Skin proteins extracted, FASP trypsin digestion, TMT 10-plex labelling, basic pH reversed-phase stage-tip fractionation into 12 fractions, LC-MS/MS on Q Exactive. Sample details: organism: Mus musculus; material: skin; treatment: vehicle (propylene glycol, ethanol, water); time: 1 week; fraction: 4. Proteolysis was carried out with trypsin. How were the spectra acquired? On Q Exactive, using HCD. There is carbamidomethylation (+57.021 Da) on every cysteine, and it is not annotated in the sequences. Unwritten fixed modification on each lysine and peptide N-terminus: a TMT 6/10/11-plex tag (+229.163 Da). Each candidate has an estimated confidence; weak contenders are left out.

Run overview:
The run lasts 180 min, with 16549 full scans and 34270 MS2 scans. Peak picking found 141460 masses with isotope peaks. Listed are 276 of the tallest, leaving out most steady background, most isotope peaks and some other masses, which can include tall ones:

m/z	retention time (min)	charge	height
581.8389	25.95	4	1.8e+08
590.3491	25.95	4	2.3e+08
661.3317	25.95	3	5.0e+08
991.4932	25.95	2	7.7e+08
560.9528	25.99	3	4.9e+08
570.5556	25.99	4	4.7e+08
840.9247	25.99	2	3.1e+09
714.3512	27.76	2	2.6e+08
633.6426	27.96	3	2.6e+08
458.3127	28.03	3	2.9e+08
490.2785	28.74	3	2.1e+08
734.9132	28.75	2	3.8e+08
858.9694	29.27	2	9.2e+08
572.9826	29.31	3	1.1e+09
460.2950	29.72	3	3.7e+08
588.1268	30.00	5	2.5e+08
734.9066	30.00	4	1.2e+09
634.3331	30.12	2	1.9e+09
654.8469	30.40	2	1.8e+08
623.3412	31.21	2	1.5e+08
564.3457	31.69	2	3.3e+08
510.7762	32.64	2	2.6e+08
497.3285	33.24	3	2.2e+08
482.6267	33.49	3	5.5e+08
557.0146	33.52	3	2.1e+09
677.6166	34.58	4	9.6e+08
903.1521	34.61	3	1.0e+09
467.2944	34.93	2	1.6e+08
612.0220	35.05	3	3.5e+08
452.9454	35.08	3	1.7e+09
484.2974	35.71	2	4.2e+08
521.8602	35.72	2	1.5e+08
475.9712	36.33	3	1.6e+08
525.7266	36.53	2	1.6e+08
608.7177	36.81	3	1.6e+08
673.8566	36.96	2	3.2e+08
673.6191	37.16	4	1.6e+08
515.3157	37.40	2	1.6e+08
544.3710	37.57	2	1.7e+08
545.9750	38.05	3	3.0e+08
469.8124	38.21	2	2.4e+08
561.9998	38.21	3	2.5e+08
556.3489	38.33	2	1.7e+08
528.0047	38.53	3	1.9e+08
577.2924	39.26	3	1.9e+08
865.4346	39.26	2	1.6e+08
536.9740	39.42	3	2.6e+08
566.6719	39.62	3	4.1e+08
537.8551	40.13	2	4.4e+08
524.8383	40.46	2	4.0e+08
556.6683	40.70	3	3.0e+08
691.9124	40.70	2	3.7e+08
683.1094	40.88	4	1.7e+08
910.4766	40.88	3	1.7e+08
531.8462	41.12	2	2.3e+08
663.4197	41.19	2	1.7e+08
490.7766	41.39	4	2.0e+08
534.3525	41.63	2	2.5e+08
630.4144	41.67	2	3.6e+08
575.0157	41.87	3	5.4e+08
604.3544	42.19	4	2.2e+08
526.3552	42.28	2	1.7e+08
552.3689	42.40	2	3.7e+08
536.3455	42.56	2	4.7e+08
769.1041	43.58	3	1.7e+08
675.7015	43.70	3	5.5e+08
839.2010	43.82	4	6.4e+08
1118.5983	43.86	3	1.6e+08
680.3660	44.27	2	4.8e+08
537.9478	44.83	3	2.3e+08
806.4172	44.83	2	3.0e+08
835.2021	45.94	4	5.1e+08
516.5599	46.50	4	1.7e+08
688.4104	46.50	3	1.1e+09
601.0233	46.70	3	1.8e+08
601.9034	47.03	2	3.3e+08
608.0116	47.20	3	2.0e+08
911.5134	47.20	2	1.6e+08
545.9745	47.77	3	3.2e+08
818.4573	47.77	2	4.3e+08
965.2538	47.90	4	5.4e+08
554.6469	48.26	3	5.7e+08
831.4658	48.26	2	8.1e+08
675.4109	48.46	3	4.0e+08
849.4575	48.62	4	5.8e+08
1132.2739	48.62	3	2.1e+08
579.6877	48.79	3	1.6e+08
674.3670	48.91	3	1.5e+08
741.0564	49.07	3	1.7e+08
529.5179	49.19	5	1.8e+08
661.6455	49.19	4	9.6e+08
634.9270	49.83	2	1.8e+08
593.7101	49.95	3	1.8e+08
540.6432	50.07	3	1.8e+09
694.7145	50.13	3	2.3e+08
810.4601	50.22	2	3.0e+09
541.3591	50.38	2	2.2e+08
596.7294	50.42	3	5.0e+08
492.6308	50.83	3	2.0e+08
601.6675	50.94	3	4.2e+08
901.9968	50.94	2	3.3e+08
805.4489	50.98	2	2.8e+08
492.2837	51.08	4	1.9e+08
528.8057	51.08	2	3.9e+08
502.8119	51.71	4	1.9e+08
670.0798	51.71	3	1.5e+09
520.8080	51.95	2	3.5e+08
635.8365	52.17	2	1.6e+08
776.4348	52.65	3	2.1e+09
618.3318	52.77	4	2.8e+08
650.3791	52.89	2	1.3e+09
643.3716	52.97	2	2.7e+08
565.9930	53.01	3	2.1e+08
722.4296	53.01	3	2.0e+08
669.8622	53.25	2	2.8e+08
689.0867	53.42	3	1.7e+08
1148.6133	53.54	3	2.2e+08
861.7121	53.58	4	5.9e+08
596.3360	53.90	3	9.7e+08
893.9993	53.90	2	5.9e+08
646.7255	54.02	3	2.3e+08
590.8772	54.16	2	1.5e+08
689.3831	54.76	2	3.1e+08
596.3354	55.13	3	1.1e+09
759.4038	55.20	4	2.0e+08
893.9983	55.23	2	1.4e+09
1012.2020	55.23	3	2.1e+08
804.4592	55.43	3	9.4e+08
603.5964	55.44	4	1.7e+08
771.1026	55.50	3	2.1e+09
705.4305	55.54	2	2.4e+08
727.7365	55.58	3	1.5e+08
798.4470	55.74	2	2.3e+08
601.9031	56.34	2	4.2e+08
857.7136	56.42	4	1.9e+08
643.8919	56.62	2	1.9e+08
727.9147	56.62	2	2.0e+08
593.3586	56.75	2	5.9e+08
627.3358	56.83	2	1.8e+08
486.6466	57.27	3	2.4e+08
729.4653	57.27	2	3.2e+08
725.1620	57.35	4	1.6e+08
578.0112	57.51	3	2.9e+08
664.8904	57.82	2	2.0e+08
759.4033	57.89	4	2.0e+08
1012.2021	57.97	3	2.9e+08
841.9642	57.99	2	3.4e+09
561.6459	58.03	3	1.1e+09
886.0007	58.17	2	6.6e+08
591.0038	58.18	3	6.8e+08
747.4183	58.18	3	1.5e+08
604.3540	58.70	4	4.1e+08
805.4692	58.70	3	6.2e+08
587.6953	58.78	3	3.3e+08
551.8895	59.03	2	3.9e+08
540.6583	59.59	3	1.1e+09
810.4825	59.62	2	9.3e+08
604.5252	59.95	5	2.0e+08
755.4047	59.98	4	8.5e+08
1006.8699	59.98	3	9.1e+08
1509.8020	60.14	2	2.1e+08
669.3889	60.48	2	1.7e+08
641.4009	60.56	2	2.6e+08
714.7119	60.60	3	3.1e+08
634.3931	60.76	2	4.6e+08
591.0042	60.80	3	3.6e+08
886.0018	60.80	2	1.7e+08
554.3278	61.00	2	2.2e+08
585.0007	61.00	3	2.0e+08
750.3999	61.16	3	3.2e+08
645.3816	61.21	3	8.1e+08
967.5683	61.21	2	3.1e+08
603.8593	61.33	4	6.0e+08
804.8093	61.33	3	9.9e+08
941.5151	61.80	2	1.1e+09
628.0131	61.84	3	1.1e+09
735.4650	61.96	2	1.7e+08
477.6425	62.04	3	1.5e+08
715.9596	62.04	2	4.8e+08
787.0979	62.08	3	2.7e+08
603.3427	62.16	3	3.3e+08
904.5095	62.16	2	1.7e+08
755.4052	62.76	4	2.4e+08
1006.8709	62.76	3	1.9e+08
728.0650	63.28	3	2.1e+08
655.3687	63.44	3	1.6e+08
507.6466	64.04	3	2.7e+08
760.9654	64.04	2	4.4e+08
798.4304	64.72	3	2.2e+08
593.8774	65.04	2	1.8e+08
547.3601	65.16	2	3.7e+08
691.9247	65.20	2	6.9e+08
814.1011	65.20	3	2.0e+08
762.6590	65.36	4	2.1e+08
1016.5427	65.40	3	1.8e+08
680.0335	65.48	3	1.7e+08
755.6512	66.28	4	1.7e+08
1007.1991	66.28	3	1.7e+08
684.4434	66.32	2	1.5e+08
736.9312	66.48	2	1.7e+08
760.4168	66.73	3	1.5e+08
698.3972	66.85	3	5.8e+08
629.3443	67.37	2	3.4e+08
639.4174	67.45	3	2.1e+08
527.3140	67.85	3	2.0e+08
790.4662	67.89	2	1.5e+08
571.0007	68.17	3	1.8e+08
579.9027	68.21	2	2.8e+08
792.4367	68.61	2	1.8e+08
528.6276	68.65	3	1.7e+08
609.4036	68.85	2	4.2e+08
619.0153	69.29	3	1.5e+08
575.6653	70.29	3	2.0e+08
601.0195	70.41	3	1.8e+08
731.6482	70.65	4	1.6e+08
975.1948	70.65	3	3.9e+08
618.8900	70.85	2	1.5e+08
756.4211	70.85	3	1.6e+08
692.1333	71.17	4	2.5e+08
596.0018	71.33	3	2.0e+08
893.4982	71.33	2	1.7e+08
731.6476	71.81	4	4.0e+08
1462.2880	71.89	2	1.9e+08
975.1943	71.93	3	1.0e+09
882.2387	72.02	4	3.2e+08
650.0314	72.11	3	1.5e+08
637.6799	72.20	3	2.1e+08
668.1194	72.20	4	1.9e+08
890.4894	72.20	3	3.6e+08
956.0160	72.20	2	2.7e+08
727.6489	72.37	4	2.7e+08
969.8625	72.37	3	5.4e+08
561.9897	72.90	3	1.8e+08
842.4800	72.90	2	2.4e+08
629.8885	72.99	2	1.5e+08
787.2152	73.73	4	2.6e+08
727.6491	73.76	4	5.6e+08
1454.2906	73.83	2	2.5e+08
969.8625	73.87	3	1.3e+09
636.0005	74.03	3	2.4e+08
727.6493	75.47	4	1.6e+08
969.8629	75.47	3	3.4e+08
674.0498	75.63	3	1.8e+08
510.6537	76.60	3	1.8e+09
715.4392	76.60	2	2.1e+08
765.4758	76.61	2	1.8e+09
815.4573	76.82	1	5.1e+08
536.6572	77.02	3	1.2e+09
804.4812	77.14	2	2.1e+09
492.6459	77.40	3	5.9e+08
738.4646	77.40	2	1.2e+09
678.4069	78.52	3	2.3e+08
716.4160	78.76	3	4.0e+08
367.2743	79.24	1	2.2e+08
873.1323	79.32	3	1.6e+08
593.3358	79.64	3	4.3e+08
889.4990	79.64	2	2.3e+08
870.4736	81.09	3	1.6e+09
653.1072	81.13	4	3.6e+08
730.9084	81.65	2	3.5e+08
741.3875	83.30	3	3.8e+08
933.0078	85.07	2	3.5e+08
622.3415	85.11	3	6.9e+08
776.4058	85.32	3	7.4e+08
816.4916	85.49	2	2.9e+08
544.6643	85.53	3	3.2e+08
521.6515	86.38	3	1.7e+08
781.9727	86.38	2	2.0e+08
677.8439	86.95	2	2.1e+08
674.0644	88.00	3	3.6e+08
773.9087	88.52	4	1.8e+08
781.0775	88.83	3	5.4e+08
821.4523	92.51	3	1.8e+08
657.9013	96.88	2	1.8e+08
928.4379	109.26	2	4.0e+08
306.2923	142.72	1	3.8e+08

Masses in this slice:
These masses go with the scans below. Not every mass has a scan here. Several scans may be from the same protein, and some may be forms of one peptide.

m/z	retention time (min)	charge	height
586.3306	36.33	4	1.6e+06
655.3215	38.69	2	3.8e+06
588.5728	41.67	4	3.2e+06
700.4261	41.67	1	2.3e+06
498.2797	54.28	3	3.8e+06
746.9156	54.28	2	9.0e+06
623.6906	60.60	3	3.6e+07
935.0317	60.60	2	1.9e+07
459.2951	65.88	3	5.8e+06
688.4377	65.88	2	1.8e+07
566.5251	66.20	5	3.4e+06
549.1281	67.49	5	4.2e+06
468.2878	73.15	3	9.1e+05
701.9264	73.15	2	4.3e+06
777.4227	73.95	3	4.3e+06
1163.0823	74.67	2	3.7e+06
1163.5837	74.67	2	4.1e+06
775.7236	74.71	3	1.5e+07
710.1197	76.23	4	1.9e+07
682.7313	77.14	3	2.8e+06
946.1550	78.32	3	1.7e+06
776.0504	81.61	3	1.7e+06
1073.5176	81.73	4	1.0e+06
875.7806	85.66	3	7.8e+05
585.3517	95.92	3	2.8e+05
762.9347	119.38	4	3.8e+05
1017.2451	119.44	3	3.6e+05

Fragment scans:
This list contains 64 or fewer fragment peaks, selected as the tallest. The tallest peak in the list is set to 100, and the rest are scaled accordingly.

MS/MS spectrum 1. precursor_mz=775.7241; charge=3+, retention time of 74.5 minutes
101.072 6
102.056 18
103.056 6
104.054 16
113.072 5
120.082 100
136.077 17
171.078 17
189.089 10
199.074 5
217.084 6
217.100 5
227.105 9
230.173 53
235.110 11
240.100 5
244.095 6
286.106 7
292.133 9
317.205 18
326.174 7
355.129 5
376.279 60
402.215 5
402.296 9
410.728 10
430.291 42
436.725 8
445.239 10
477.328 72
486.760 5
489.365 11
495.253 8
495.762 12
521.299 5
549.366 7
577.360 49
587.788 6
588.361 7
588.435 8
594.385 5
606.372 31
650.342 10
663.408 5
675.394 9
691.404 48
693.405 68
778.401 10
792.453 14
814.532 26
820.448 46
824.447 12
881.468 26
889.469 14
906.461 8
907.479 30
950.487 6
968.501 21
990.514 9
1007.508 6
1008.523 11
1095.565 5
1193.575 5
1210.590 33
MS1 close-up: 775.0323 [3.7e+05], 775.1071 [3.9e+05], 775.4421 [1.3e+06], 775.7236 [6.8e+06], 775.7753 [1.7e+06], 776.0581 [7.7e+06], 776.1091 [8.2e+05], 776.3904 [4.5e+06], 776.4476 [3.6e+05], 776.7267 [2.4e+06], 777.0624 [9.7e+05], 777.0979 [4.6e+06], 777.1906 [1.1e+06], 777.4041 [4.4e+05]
Putative IDs:
  SLFNESTSDFSGMSETK (confident, 99%)
Labelled peaks:
immonium E: 102.056
immonium M: 104.054
immonium F: 120.082
int(ST-H2O): 171.078
int(ST): 189.089
int(ES-H2O): 199.074
int(ES): 217.084
int(FS-H2O): 217.100
tag ion: 230.173
int(FS): 235.110
int(NE): 244.095
int(FSG): 292.133
b1: 317.205
y1: 376.279
a2: 402.296
b2: 430.291
y2: 477.328
a3: 549.366
b3: 577.360
y3-H2O: 588.361
y3: 606.372
a4: 663.408
y4-H2O: 675.394
b4: 691.404
y4: 693.405
a5: 792.453
b5: 820.448
y5: 824.447
y6: 881.468
b6-H2O: 889.469
b6: 907.479
y7-H2O: 950.487
y7: 968.501
b7-H2O: 990.514
b7: 1008.523
b8: 1095.565
b9: 1210.590

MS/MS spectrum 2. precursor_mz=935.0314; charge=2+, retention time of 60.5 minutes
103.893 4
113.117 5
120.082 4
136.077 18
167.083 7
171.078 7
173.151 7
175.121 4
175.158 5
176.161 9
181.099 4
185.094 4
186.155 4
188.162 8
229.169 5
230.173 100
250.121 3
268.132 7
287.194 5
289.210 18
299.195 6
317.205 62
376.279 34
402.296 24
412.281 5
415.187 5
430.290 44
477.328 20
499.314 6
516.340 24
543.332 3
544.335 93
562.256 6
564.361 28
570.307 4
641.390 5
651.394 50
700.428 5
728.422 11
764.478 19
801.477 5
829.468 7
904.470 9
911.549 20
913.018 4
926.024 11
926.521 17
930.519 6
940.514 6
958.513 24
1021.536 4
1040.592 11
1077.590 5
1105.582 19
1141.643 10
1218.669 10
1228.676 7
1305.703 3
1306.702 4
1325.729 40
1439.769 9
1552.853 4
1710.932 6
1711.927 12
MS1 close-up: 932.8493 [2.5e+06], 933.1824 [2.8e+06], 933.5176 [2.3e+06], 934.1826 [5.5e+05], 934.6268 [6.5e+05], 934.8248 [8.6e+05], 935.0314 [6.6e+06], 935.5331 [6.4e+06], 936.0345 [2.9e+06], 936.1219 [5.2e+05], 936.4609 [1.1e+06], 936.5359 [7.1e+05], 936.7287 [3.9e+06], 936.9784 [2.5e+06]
Putative IDs:
  SLNPSTEFISSTK (confident, 99%)
Labelled peaks:
immonium F: 120.082
int(PS-H2O): 167.083
int(PS): 185.094
tag ion: 230.173
a1: 289.210
b1: 317.205
y1: 376.279
a2: 402.296
b2-H2O: 412.281
int(PSTE): 415.187
b2: 430.290
y2: 477.328
a3: 516.340
b3: 544.335
int(PSTEF): 562.256
y3: 564.361
b4: 641.390
y4: 651.394
a5: 700.428
b5: 728.422
y5: 764.478
a6: 801.477
b6: 829.468
y6: 911.549
prec-H2O++: 926.024
prec-NH3++: 926.521
a7: 930.519
b7: 958.513
y7: 1040.592
a8: 1077.590
b8: 1105.582
y8: 1141.643
b9: 1218.669
y9: 1228.676
b10: 1305.703
b10 M+1: 1306.702
y10: 1325.729
y11: 1439.769
y12: 1552.853

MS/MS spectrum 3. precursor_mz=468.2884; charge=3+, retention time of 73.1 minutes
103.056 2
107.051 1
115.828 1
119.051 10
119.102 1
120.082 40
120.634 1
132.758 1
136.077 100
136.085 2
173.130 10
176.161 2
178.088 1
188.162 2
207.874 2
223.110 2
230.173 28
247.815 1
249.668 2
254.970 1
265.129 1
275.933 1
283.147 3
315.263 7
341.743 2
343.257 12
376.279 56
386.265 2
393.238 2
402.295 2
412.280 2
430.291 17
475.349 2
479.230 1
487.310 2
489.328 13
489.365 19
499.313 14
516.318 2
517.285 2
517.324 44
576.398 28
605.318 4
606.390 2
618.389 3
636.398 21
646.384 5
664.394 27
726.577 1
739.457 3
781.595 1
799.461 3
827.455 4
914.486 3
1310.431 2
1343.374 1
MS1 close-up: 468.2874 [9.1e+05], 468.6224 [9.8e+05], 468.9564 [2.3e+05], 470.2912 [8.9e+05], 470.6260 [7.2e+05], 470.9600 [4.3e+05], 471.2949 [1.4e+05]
Putative IDs:
  LSSFYSLK (confident, 99%)
Labelled peaks:
immonium F: 120.082
immonium Y: 136.077
tag ion: 230.173
a1: 315.263
b1: 343.257
y1: 376.279
a2: 402.295
b2-H2O: 412.280
b2: 430.291
a3: 489.328
y2: 489.365
b3-H2O: 499.313
b3: 517.324
y3: 576.398
a4: 636.398
b4-H2O: 646.384
b4: 664.394
y4: 739.457
a5: 799.461
b5: 827.455
b6: 914.486

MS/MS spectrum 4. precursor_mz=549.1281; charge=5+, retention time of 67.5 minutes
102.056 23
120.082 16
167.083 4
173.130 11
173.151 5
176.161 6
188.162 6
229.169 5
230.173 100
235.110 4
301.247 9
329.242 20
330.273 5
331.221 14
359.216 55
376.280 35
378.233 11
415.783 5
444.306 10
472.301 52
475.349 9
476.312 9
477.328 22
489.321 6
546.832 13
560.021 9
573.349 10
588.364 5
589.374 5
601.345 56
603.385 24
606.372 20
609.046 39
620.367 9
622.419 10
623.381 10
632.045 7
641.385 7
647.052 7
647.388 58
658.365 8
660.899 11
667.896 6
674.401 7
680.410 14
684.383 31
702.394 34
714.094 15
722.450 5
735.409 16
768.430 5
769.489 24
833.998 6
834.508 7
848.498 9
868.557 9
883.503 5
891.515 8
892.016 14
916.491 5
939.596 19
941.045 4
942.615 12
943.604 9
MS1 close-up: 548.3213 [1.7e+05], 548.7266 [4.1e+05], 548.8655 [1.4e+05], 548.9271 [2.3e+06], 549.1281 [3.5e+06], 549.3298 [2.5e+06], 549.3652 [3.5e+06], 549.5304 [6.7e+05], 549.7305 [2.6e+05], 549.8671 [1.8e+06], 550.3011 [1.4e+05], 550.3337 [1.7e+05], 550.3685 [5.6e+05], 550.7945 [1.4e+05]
Putative IDs:
  ELETVDFKDKLEETK selected as M+1 (confident, 99%)
Labelled peaks:
immonium E: 102.056
immonium F: 120.082
tag ion: 230.173
a1: 331.221
b1: 359.216
y1: 376.280
a2: 444.306
b2: 472.301
y2: 477.328
y8+++: 560.021
a3: 573.349
y3-H2O: 588.364
b3: 601.345
y6++: 603.385
y3: 606.372
y9+++: 609.046
int(DFK): 620.367
y10+++: 647.388
y7++: 660.899
a4: 674.401
y11+++: 680.410
b4-H2O: 684.383
b4: 702.394
y12+++: 714.094
y4: 735.409
b9++: 768.430
y5: 848.498
b6: 916.491

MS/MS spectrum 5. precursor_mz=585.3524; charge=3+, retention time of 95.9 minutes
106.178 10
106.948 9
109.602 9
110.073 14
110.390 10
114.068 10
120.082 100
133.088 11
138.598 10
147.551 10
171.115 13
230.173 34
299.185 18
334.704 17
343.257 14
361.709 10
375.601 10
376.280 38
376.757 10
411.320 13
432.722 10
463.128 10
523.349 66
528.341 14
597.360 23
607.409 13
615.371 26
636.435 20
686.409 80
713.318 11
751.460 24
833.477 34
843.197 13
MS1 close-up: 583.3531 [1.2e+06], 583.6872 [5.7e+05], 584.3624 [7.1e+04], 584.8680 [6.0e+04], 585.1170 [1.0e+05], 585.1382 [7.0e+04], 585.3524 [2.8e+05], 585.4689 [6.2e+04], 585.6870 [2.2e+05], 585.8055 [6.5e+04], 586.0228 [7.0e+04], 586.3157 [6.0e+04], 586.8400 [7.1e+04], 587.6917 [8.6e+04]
Putative IDs:
  LANSAFAVDLFK (confident, 99%)
Labelled peaks:
immonium F: 120.082
int(AV): 171.115
tag ion: 230.173
b1: 343.257
y1: 376.280
y2: 523.349
b3: 528.341
b4-H2O: 597.360
b4: 615.371
y3: 636.435
b5: 686.409
y4: 751.460
b6: 833.477

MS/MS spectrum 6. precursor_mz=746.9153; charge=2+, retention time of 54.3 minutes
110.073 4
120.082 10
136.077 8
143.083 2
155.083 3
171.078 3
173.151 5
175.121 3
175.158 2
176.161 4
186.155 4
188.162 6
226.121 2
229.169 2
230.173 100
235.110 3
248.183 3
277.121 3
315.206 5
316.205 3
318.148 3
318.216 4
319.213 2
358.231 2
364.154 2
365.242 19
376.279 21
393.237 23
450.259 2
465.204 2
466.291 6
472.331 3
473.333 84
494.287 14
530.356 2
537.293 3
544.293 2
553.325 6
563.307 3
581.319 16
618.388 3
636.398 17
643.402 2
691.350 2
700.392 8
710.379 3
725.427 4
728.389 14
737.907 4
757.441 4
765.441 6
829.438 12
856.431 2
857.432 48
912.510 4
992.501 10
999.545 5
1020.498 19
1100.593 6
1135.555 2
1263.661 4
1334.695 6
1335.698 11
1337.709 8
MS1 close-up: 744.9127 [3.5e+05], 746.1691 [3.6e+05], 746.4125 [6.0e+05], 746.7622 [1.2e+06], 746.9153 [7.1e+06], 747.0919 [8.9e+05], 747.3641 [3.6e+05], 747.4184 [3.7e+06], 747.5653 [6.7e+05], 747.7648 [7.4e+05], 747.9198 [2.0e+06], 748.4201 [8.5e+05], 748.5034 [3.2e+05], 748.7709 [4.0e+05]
Putative IDs:
  YTSFEYPK (confident, 99%)
Labelled peaks:
immonium F: 120.082
immonium Y: 136.077
tag ion: 230.173
int(SF): 235.110
int(FE): 277.121
int(SFE): 364.154
a1: 365.242
y1: 376.279
b1: 393.237
int(TSFE): 465.204
a2: 466.291
y2: 473.333
b2: 494.287
a3: 553.325
b3-H2O: 563.307
b3: 581.319
y3-H2O: 618.388
y3: 636.398
a4: 700.392
b4-H2O: 710.379
b4: 728.389
prec-H2O++: 737.907
y4: 765.441
a5: 829.438
b5: 857.432
y5: 912.510
a6: 992.501
y6: 999.545
b6: 1020.498
y7: 1100.593

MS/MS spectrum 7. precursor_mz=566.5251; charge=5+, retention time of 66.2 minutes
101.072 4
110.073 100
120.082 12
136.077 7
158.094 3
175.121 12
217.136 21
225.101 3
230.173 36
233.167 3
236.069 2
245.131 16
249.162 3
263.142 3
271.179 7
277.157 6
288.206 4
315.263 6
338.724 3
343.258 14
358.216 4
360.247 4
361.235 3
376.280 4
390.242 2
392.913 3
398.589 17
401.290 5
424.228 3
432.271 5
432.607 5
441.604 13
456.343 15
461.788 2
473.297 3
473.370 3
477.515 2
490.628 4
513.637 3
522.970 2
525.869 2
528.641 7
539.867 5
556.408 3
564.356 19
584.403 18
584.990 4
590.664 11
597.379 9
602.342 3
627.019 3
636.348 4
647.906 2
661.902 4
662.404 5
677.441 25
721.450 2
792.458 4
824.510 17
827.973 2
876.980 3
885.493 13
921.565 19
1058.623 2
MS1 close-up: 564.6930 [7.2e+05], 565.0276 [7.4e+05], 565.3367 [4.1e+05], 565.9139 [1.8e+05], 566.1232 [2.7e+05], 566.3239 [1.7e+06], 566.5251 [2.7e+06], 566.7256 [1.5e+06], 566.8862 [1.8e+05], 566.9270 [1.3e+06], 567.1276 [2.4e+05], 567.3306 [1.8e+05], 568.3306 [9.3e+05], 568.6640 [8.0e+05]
Putative IDs:
  ILQHKDEFNADHPFIYIIR selected as M+1 (confident, 99%)
Labelled peaks:
immonium Q: 101.072
immonium H: 110.073
immonium F: 120.082
immonium Y: 136.077
y1-NH3: 158.094
y1: 175.121
int(PF-CO): 217.136
tag ion: 230.173
int(PF): 245.131
int(IY-CO): 249.162
y2-NH3: 271.179
int(IY): 277.157
y2: 288.206
a1: 315.263
b1: 343.258
int(PFI): 358.216
b5+++: 360.247
b4++: 361.235
int(IYI): 390.242
b6+++: 398.589
y3: 401.290
int(FIY): 424.228
b7+++: 441.604
b2: 456.343
int(KD): 473.297
b8+++: 490.628
b9+++: 528.641
b5++: 539.867
a3: 556.408
y4: 564.356
b3: 584.403
b11+++: 590.664
b6++: 597.379
int(KDE): 602.342
b12+++: 636.348
b7++: 661.902
b7++ M+1: 662.404
y5: 677.441
b9++: 792.458
y6: 824.510
b10++: 827.973
b11-NH3++: 876.980
b11++: 885.493
y7: 921.565
y8: 1058.623

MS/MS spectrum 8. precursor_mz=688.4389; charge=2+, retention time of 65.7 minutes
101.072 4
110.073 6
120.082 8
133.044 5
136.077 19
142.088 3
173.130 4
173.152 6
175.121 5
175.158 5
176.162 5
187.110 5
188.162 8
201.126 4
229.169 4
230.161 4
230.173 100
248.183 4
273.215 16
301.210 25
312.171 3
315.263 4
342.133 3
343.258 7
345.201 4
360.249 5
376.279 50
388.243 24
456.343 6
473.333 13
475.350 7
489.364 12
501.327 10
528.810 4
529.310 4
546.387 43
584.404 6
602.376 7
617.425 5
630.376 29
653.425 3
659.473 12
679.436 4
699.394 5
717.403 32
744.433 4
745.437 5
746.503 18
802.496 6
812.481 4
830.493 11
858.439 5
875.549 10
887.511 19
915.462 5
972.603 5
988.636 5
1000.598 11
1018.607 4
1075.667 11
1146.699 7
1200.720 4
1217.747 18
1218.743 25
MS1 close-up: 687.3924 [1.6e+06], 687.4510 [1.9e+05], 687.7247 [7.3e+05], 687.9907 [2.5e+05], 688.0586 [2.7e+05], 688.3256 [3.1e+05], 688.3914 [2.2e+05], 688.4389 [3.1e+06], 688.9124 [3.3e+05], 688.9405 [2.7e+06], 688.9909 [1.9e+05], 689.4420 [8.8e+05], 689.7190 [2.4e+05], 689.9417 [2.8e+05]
Putative IDs:
  ASLESLGLK (confident, 99%)
Labelled peaks:
int(SL-CO): 173.130
int(SL): 201.126
tag ion: 230.173
a1: 273.215
b1: 301.210
a2: 360.249
y1: 376.279
b2: 388.243
a3: 473.333
y2: 489.364
b3: 501.327
y3: 546.387
a4: 602.376
b4: 630.376
y4: 659.473
prec-H2O++: 679.436
b5-H2O: 699.394
b5: 717.403
y5: 746.503
a6: 802.496
b6-H2O: 812.481
b6: 830.493
y6: 875.549
b7: 887.511
a8: 972.603
y7: 988.636
b8: 1000.598
y8: 1075.667

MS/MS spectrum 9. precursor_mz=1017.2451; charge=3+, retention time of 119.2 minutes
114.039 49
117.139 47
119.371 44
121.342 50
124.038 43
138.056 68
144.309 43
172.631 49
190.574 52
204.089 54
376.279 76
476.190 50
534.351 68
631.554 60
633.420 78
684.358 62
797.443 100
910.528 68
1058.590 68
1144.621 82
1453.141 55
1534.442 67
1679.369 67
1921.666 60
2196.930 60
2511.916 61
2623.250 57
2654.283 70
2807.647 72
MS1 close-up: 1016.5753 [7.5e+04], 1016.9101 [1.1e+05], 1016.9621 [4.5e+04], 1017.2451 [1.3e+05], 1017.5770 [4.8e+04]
Putative IDs:
  DPAGNILFSPICLSTSLSLAQVGTK selected as M+2 (probable, 90%)
Labelled peaks:
y1: 376.279
y3: 534.351
y4: 633.420
b5: 684.358
b6: 797.443
b7: 910.528
b9: 1144.621

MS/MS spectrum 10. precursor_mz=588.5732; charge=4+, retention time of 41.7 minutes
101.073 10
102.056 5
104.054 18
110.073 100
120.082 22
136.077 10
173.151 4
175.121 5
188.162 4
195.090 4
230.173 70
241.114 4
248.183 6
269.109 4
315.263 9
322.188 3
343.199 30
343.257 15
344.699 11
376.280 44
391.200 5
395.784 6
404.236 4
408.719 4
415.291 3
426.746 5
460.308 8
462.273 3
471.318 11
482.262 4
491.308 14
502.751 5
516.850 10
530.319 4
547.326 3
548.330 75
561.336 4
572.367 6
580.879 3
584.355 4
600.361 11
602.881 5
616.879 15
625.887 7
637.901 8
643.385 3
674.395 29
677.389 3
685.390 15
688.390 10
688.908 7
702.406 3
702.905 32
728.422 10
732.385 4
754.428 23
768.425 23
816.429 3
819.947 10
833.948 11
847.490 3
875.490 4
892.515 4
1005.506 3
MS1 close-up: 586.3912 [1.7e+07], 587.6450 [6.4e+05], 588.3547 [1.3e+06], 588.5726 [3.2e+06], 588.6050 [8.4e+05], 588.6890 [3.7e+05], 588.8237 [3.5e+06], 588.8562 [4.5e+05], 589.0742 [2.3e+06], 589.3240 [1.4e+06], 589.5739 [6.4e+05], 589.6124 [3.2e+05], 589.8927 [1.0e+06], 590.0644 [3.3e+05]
Putative IDs:
  IQEQFKN(deam)GMMHGDK (confident, 99%)
Labelled peaks:
immonium Q: 101.073
immonium E: 102.056
immonium M: 104.054
immonium H: 110.073
immonium F: 120.082
int(HG): 195.090
tag ion: 230.173
int(MH-CO): 241.114
int(MH): 269.109
a1: 315.263
y4++: 343.199
b1: 343.257
y1: 376.280
y5++: 408.719
b2: 471.318
y2: 491.308
y7++: 502.751
y3-H2O: 530.319
y3: 548.330
a3: 572.367
b3: 600.361
b6++: 616.879
b7++: 674.395
int(FKN(deam)G): 677.389
y4: 685.390
b8++: 702.905
b4: 728.422
b9++: 768.425
y5: 816.429
b10++: 833.948
b5: 875.490

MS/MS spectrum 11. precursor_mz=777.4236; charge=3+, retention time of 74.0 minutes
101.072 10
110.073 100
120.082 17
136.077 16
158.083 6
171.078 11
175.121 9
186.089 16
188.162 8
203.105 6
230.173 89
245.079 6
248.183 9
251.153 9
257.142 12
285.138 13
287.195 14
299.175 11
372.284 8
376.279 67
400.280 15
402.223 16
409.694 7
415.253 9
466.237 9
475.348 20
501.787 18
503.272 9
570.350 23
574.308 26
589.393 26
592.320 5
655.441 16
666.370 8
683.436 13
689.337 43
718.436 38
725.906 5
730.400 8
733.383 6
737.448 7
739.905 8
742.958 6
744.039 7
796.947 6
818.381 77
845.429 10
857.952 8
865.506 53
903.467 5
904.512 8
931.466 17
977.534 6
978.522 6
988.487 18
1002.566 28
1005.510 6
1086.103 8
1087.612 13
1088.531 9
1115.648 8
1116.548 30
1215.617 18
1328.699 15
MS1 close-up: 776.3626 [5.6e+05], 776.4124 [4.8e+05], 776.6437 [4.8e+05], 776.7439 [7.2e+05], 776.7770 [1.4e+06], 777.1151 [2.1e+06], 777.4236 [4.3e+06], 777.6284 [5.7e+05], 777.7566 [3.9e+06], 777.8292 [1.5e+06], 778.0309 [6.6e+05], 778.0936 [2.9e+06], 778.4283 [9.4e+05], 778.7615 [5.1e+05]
Putative IDs:
  GDTAN(deam)EIGQVLHFENVK (confident, 99%)
Labelled peaks:
immonium Q: 101.072
immonium H: 110.073
immonium F: 120.082
int(GQ): 186.089
tag ion: 230.173
int(N(deam)E): 245.079
int(LH): 251.153
int(HF-CO): 257.142
int(HF): 285.138
b1: 287.195
int(IGQ): 299.175
y1: 376.279
b2: 402.223
y2: 475.348
y6++: 501.787
b3: 503.272
b4: 574.308
y3: 589.393
b5: 689.337
y4: 718.436
b12++: 733.383
b6: 818.381
y5: 865.506
a7: 903.467
b7: 931.466
b8: 988.487
y6: 1002.566
y7: 1115.648
b9: 1116.548
b10: 1215.617
b11: 1328.699

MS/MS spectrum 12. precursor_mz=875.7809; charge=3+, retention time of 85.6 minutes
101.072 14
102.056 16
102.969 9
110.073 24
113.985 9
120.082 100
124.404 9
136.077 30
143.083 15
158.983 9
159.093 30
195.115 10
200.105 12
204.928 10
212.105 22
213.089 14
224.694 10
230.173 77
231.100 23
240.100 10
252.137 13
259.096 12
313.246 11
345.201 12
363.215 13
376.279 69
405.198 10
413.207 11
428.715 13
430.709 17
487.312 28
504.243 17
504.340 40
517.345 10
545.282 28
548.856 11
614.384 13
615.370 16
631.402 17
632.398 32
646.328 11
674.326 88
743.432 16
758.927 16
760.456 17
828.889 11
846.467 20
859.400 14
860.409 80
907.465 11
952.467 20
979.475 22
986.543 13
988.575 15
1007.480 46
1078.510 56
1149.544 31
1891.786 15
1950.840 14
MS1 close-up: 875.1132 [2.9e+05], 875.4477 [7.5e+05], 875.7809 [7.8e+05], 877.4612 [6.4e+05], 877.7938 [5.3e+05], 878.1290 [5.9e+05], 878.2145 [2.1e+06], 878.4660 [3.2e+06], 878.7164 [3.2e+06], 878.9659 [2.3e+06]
Putative IDs:
  DAEEWFAAQTEELN(deam)QQQK selected as M+1 (likely, 75%)
  DAEEWFAAQTEELNQQQK selected as M+2 (unlikely, 15%)
The extra dalton could be deamidation or an isotope peak.
Labelled peaks (first sequence):
immonium Q: 101.072
immonium E: 102.056
immonium F: 120.082
int(AA): 143.083
immonium W: 159.093
int(AQ): 200.105
int(TE-H2O): 213.089
tag ion: 230.173
int(TE): 231.100
int(EE): 259.096
b1: 345.201
y1: 376.279
int(WFA): 405.198
y2-NH3: 487.312
y2: 504.340
b3: 545.282
y3-H2O: 614.384
y3-NH3: 615.370
y3: 632.398
a4: 646.328
b4: 674.326
y4-NH3: 743.432
y4: 760.456
b5: 860.409
a6: 979.475
y6: 988.575
b6: 1007.480
b7: 1078.510
b8: 1149.544

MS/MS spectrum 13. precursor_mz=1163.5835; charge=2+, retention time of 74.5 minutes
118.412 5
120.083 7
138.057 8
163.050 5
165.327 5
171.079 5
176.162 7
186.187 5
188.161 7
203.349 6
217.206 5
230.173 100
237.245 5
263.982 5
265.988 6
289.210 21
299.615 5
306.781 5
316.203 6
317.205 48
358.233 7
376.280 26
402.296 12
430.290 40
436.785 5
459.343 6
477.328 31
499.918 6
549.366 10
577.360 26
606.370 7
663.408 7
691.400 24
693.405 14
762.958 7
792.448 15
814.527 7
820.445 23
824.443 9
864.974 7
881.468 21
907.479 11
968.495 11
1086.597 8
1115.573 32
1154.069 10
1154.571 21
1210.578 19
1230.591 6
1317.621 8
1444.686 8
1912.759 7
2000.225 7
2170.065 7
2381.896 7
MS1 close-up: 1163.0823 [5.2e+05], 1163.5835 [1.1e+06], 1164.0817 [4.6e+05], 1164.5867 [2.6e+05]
Putative IDs:
  SLFNESTSDFSGMSETK selected as M+1 (confident, 99%)
Labelled peaks:
immonium F: 120.083
tag ion: 230.173
a1: 289.210
b1: 317.205
y1: 376.280
a2: 402.296
b2: 430.290
y2: 477.328
a3: 549.366
b3: 577.360
y3: 606.370
a4: 663.408
b4: 691.400
y4: 693.405
a5: 792.448
b5: 820.445
y5: 824.443
y6: 881.468
b6: 907.479
y7: 968.495
y8: 1115.573
prec-H2O++: 1154.069
prec-NH3++: 1154.571
b9: 1210.578
y9: 1230.591
y10: 1317.621
b11: 1444.686

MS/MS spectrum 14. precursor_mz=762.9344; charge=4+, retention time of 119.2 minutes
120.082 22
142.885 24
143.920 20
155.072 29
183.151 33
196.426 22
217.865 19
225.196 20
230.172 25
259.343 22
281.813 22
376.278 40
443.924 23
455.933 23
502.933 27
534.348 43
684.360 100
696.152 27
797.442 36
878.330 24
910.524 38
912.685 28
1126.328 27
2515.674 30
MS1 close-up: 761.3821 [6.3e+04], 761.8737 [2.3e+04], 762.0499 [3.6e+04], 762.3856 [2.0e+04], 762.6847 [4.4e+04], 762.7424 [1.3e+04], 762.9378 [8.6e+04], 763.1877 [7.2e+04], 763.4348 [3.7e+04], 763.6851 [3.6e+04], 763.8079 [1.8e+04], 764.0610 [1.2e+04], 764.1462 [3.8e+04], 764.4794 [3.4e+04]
Putative IDs:
  DPAGNILFSPICLSTSLSLAQVGTK selected as M+1 (possible, 60%)
Labelled peaks:
immonium F: 120.082
tag ion: 230.172
y1: 376.278
y3: 534.348
b5: 684.360
b6: 797.442
b7: 910.524

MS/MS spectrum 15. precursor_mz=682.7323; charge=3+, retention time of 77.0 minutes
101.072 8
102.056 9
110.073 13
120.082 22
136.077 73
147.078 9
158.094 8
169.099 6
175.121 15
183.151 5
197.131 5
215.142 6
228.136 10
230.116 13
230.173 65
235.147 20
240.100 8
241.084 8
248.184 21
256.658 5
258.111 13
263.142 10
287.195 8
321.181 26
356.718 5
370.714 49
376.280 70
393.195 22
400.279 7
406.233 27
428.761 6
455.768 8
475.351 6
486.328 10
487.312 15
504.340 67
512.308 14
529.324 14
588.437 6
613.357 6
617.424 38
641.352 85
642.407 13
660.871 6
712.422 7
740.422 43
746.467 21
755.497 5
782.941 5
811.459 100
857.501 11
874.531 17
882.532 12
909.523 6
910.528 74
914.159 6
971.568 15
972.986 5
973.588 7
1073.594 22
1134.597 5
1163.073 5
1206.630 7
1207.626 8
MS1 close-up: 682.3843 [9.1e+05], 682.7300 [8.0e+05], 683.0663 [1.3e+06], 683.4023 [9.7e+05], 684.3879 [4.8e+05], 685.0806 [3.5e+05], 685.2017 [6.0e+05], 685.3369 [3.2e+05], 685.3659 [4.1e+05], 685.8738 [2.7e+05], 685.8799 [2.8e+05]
Putative IDs:
  GPQEVAVYVQEIQK (confident, 99%)
Labelled peaks:
immonium Q: 101.072
immonium E: 102.056
immonium Y: 136.077
int(VQ): 228.136
int(QE-CO): 230.116
tag ion: 230.173
int(VY-CO): 235.147
int(QE-H2O): 240.100
int(QE): 258.111
int(VY): 263.142
b1: 287.195
y1: 376.280
y5-H2O++: 428.761
y2-H2O: 486.328
y2-NH3: 487.312
y2: 504.340
b3: 512.308
a4: 613.357
y3: 617.424
b4: 641.352
a5: 712.422
b5: 740.422
y4: 746.467
b6: 811.459
y5-NH3: 857.501
y5: 874.531
a7: 882.532
b7: 910.528
b8: 1073.594

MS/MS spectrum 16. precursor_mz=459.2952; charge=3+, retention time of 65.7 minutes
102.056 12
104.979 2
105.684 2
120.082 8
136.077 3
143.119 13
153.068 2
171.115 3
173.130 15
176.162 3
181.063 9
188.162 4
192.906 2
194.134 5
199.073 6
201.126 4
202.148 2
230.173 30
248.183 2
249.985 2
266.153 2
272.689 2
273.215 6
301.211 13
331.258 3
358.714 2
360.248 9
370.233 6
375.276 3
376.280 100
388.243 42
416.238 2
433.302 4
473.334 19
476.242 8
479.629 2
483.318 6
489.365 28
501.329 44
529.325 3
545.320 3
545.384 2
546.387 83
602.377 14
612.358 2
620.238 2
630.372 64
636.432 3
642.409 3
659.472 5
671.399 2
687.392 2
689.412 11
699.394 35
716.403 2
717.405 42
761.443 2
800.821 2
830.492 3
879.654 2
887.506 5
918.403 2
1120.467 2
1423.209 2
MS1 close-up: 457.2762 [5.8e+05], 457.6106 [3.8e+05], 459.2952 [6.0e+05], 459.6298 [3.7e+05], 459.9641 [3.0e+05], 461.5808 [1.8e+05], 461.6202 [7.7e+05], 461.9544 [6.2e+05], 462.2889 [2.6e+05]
Same neutral mass as scan 8, in a different charge state and at about the same time. Shared peaks include that scan's b4, b5, b6, b7, y1, y2, y3 and y4.
Putative IDs:
  ASLESLGLK (confident, 99%)
Labelled peaks:
immonium E: 102.056
int(LG-CO): 143.119
int(LG): 171.115
int(SL-CO): 173.130
int(SL): 201.126
tag ion: 230.173
a1: 273.215
b1: 301.211
a2: 360.248
b2-H2O: 370.233
y1: 376.280
b2: 388.243
a3: 473.334
b3-H2O: 483.318
y2: 489.365
b3: 501.329
y3: 546.387
a4: 602.377
b4-H2O: 612.358
b4: 630.372
y4: 659.472
a5: 689.412
b5-H2O: 699.394
b5: 717.405
b6: 830.492
b7: 887.506

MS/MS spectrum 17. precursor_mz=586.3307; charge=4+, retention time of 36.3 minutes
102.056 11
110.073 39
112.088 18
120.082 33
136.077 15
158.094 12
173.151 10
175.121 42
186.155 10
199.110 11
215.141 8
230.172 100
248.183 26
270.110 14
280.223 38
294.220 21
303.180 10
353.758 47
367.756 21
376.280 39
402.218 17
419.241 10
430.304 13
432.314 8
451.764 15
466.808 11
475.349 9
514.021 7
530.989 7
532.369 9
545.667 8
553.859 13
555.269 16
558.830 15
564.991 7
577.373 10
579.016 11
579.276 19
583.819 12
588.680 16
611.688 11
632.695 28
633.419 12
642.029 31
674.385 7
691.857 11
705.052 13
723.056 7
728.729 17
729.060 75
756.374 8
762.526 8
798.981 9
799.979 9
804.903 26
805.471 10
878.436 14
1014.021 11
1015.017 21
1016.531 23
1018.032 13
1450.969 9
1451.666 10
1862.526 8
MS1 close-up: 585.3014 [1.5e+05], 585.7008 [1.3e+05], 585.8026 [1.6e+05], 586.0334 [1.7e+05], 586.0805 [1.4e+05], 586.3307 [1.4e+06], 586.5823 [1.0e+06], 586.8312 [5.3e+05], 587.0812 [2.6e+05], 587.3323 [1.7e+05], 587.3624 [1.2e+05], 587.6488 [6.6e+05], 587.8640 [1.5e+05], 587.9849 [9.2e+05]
Putative IDs:
  KFPESETKECPFR (confident, 99%)
Labelled peaks:
immonium E: 102.056
immonium R-NH3: 112.088
immonium F: 120.082
y1-NH3: 158.094
y1: 175.121
tag ion: 230.172
b1++: 294.220
b2++: 367.756
y3-NH3: 402.218
y3: 419.241
b8+++: 545.667
y4: 579.276
y7++: 583.819
b9+++: 588.680
b10+++: 642.029
b11+++: 674.385
y9++: 691.857
y10++: 756.374
y11++: 804.903
y12++: 878.436

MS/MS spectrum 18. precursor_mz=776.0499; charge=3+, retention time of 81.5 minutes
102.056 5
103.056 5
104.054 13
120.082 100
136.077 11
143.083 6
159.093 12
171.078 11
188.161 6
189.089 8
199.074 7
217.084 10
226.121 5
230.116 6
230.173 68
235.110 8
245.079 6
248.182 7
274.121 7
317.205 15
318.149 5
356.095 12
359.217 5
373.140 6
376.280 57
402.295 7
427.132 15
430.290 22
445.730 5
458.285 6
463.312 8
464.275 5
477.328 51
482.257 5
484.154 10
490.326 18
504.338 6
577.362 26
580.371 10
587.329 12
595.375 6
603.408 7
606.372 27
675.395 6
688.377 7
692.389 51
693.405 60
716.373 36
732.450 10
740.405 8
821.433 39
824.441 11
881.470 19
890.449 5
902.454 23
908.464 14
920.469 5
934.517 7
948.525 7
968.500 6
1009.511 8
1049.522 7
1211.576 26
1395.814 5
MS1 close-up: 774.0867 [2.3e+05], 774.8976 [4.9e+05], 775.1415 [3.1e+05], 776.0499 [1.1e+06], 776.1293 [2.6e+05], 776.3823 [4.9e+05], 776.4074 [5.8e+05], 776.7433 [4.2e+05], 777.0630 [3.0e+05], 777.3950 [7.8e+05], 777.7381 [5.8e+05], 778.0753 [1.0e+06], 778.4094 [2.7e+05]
Against scan 1, the neutral mass is about 0.98 Da heavier. Shared peaks include scan 1's b3, y1, y2, y3, y4, y5, y6 and y7. Moved by the same mass: scan 1's b4 to 692.389, b5 to 821.433, b6 to 908.464, b7 to 1009.511, b9 to 1211.576.
Putative IDs:
  SLFN(deam)ESTSDFSGMSETK (confident, 99%)
Labelled peaks:
immonium E: 102.056
immonium M: 104.054
immonium F: 120.082
int(ST-H2O): 171.078
int(ST): 189.089
int(ES-H2O): 199.074
int(ES): 217.084
tag ion: 230.173
int(FS): 235.110
int(N(deam)E): 245.079
b1: 317.205
y1: 376.280
a2: 402.295
b2: 430.290
y2: 477.328
b3: 577.362
y3: 606.372
y4-H2O: 675.395
b4: 692.389
y4: 693.405
b5: 821.433
y5: 824.441
y6: 881.470
b6-H2O: 890.449
b6: 908.464
y7: 968.500
b7: 1009.511
b9: 1211.576

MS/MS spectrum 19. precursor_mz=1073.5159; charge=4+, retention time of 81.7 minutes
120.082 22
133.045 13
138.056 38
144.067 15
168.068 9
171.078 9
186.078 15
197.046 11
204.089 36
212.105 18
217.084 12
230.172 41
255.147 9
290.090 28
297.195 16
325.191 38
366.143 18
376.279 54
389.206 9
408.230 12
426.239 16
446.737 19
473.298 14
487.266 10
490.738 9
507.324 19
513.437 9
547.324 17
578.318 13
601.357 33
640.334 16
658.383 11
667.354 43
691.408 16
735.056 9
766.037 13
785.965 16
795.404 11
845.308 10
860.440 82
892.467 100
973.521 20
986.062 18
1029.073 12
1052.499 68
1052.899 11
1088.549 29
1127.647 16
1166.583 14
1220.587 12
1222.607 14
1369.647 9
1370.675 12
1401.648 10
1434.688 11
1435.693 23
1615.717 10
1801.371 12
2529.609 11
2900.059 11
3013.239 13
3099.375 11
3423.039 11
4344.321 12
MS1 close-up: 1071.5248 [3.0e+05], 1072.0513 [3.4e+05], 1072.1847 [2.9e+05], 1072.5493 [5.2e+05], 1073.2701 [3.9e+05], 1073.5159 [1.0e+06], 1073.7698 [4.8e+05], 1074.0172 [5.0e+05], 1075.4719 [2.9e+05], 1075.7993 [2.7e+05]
Putative IDs:
  VGSQGSDLDSSATPINTVDVNNESSSEGFICPQCMK selected as M+2 (unlikely, 25%)
  VGSQGSDLDSSATPIN(deam)TVDVNNESSSEGFICPQCMK selected as M+1 (unlikely, 20%)
  VGSQGSDLDSSATPINTVDVN(deam)NESSSEGFICPQCMK selected as M+1 (unlikely, 20%)
  VGSQGSDLDSSATPINTVDVNN(deam)ESSSEGFICPQCMK selected as M+1 (unlikely, 20%)
The extra dalton could be deamidation or an isotope peak.
Labelled peaks (first sequence):
immonium F: 120.082
immonium C(cam): 133.045
int(ES): 217.084
tag ion: 230.172
int(PIN): 325.191
y1: 376.279
int(TPIN): 426.239
y5++: 446.737
b3: 473.298
y2: 507.324
b4: 601.357
int(PINTVD): 640.334
b5: 658.383
y3: 667.354
y4: 795.404
b7: 860.440
y5: 892.467
b8: 973.521
y6: 1052.499
b9: 1088.549
b13: 1434.688
b13 M+1: 1435.693

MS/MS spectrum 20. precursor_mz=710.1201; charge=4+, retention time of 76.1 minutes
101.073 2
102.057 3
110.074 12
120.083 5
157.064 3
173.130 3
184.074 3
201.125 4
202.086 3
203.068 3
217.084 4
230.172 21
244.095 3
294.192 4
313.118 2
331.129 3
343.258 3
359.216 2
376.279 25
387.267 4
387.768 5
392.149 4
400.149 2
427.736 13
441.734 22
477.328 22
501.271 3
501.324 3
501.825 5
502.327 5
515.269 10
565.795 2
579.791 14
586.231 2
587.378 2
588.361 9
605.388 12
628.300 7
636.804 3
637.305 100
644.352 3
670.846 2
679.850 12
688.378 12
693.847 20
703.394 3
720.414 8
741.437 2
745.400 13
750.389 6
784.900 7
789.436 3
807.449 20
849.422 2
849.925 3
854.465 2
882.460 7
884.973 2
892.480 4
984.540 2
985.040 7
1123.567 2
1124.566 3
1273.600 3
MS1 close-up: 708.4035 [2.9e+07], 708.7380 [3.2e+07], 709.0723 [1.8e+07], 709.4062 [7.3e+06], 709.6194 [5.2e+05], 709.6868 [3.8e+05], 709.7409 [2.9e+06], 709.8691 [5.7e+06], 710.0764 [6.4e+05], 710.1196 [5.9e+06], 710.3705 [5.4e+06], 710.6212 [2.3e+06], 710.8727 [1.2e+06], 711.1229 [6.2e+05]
Putative IDs:
  ELTDGHFEDILSENSISDQTK selected as M+1 (confident, 98%)
Labelled peaks:
immonium Q: 101.073
immonium E: 102.057
immonium H: 110.074
immonium F: 120.083
int(LS-CO): 173.130
int(NS-H2O): 184.074
int(LS): 201.125
int(NS): 202.086
int(SD): 203.068
int(TD): 217.084
tag ion: 230.172
int(EN): 244.095
y3-H2O++: 294.192
int(SEN-H2O): 313.118
int(SEN): 331.129
b1: 359.216
y1: 376.279
int(FED): 392.149
b6++: 441.734
y2: 477.328
b7++: 515.269
b8++: 579.791
y3-H2O: 587.378
y3-NH3: 588.361
y3: 605.388
b9-H2O++: 628.300
b9++: 637.305
b4: 688.378
b10++: 693.847
y4-NH3: 703.394
y4: 720.414
b5: 745.400
b11++: 750.389
b12-H2O++: 784.900
y5-H2O: 789.436
y5: 807.449
b13-H2O++: 849.422
b13-H2O++ M+1: 849.925
a6: 854.465
b6: 882.460
b9: 1273.600

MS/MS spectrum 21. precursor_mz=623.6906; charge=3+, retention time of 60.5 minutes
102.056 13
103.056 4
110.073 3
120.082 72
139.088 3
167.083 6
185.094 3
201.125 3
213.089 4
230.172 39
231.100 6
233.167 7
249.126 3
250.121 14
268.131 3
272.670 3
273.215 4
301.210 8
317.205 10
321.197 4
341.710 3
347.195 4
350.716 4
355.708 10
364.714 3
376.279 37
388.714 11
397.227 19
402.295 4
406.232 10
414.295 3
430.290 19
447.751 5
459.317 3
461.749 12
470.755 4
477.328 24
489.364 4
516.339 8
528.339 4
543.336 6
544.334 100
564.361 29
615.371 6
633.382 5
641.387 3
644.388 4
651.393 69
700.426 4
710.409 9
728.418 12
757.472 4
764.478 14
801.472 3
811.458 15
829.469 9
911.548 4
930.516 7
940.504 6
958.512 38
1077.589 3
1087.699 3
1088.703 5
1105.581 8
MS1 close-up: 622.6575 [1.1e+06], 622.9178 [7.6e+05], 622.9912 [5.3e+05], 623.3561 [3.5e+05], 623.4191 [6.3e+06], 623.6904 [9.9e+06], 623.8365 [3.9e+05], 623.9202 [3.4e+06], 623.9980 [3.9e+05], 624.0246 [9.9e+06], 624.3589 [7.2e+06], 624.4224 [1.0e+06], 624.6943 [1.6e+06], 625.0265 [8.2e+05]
Same neutral mass as scan 2, in a different charge state and at about the same time. Recurring here: scan 2's b7, b8, y1, y2, y3, y4, y5 and y6.
Putative IDs:
  SLNPSTEFISSTK (confident, 99%)
Labelled peaks:
immonium E: 102.056
immonium F: 120.082
int(PS-H2O): 167.083
int(PS): 185.094
int(IS): 201.125
int(TE-H2O): 213.089
tag ion: 230.172
int(TE): 231.100
b1: 317.205
y1: 376.279
a2: 402.295
b2: 430.290
y2-H2O: 459.317
y2: 477.328
a3: 516.339
b3: 544.334
y3: 564.361
y4-H2O: 633.382
b4: 641.387
y4: 651.393
a5: 700.426
b5-H2O: 710.409
b5: 728.418
y5: 764.478
a6: 801.472
b6-H2O: 811.458
b6: 829.469
y6: 911.548
a7: 930.516
b7-H2O: 940.504
b7: 958.512
a8: 1077.589
b8: 1105.581

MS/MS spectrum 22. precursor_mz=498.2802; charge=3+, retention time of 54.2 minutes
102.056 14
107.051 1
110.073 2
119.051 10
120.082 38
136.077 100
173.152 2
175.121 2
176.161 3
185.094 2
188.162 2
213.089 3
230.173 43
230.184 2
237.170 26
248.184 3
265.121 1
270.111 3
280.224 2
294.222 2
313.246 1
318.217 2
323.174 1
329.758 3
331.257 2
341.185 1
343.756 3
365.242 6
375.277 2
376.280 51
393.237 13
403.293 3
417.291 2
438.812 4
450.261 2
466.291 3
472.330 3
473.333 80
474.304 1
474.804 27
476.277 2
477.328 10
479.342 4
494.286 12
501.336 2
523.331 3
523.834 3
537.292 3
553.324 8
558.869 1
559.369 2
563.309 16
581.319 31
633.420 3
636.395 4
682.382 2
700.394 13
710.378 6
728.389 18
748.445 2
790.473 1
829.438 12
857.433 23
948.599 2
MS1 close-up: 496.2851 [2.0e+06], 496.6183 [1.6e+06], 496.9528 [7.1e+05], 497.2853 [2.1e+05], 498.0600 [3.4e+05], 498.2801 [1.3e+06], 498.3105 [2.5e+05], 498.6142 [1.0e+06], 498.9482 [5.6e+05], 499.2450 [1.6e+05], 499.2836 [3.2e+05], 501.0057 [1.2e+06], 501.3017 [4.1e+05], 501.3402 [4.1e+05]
The same neutral mass as scan 6, in a different charge state and at about the same time. The peaks in common include scan 6's b1, b2, b3, b4, b5, y1, y2 and y3.
Putative IDs:
  YTSFEYPK (confident, 99%)
Labelled peaks:
immonium E: 102.056
immonium F: 120.082
immonium Y: 136.077
tag ion: 230.173
y2++: 237.170
a1: 365.242
y1: 376.280
b1: 393.237
a2: 466.291
y2: 473.333
b2-H2O: 476.277
b2: 494.286
a3: 553.324
b3-H2O: 563.309
b3: 581.319
y3: 636.395
a4: 700.394
b4-H2O: 710.378
b4: 728.389
a5: 829.438
b5: 857.433

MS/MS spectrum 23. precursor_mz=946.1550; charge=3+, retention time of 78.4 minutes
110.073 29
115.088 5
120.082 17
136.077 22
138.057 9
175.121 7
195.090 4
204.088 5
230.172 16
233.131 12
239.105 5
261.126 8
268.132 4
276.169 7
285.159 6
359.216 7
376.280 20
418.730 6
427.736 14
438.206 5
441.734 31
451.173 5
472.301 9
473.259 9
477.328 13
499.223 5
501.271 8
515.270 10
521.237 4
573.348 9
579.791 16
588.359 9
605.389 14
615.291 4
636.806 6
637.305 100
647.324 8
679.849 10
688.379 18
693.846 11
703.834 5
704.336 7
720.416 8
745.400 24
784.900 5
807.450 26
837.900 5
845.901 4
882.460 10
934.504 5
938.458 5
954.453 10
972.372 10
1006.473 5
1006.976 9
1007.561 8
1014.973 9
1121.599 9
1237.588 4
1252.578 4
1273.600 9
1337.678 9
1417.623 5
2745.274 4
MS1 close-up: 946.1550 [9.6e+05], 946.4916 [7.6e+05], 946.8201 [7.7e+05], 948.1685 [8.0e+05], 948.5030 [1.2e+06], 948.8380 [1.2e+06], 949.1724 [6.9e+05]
Putative IDs:
  ELTDGHFEDILSENSISDQTK (confident, 99%)
Labelled peaks:
immonium H: 110.073
immonium F: 120.082
int(GH): 195.090
tag ion: 230.172
b1: 359.216
y1: 376.280
b6++: 441.734
b2: 472.301
y2: 477.328
b7++: 515.270
b3: 573.348
b8++: 579.791
y3-NH3: 588.359
y3: 605.389
b9++: 637.305
b4: 688.379
b10++: 693.846
y4: 720.416
b5: 745.400
b12-H2O++: 784.900
y5: 807.450
b6: 882.460
y7: 1007.561
b9: 1273.600
y10: 1337.678

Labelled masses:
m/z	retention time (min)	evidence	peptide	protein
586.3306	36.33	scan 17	KFPESETKECPFR	Serpinb5
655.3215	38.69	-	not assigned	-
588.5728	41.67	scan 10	IQEQFKN(deam)GMMHGDK	Apoh
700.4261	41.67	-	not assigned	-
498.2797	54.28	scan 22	YTSFEYPK	Apoh
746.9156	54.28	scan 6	YTSFEYPK	Apoh
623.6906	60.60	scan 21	SLNPSTEFISSTK	Serpinb5
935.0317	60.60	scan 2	SLNPSTEFISSTK	Serpinb5
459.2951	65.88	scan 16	ASLESLGLK	Serpinb5
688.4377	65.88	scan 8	ASLESLGLK	Serpinb5
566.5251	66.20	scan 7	ILQHKDEFNADHPFIYIIR selected as M+1	Serpinb5
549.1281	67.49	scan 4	ELETVDFKDKLEETK selected as M+1	Serpinb5
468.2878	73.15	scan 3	LSSFYSLK	Serpinb5
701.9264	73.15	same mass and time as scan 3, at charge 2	LSSFYSLK	Serpinb5
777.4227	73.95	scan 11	GDTAN(deam)EIGQVLHFENVK	Serpinb5
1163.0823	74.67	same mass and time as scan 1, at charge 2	SLFNESTSDFSGMSETK	Serpinb5
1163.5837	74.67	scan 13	SLFNESTSDFSGMSETK selected as M+1	Serpinb5
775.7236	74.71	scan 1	SLFNESTSDFSGMSETK	Serpinb5
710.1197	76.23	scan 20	ELTDGHFEDILSENSISDQTK selected as M+1	Serpinb5
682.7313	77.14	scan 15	GPQEVAVYVQEIQK	Eea1
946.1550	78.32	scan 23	ELTDGHFEDILSENSISDQTK	Serpinb5
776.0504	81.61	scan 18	SLFN(deam)ESTSDFSGMSETK	Serpinb5
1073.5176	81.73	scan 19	VGSQGSDLDSSATPINTVDVNNESSSEGFICPQCMK selected as M+2 (uncertain)	Eea1
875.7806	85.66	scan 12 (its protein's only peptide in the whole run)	DAEEWFAAQTEELN(deam)QQQK selected as M+1 (uncertain)	Krt40 (or a close relative) (rests on one peptide)
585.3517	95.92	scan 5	LANSAFAVDLFK	Serpinb5
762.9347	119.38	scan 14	DPAGNILFSPICLSTSLSLAQVGTK selected as M+1 (uncertain)	Serpinb5, if the peptide is right
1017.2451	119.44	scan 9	DPAGNILFSPICLSTSLSLAQVGTK selected as M+2	Serpinb5

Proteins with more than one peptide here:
- Scans 1, 2, 3, 4, 5, 7, 8, 9, 11, 13, 16, 17, 18, 20, 21 and 23: 11 peptides of Serpin B5 (Serpinb5, P70124, Mus musculus). These scans cover residues 6-17, 23-64, 80-87, 97-109, 115-129, 138-158, 174-186, 286-311 and 341-359 of its 375 residues. Scan 14 may belong here too.
- Scans 6, 10 and 22: 2 peptides of Beta-2-glycoprotein 1 (Apoh, Q01339, Mus musculus). These scans cover residues 97-104 and 282-295 of its 345 residues.
- Scans 15 and 19: 2 peptides of Early endosome antigen 1 (Eea1, Q8BL66, Mus musculus). These scans cover residues 13-48 and 279-292 of its 1411 residues.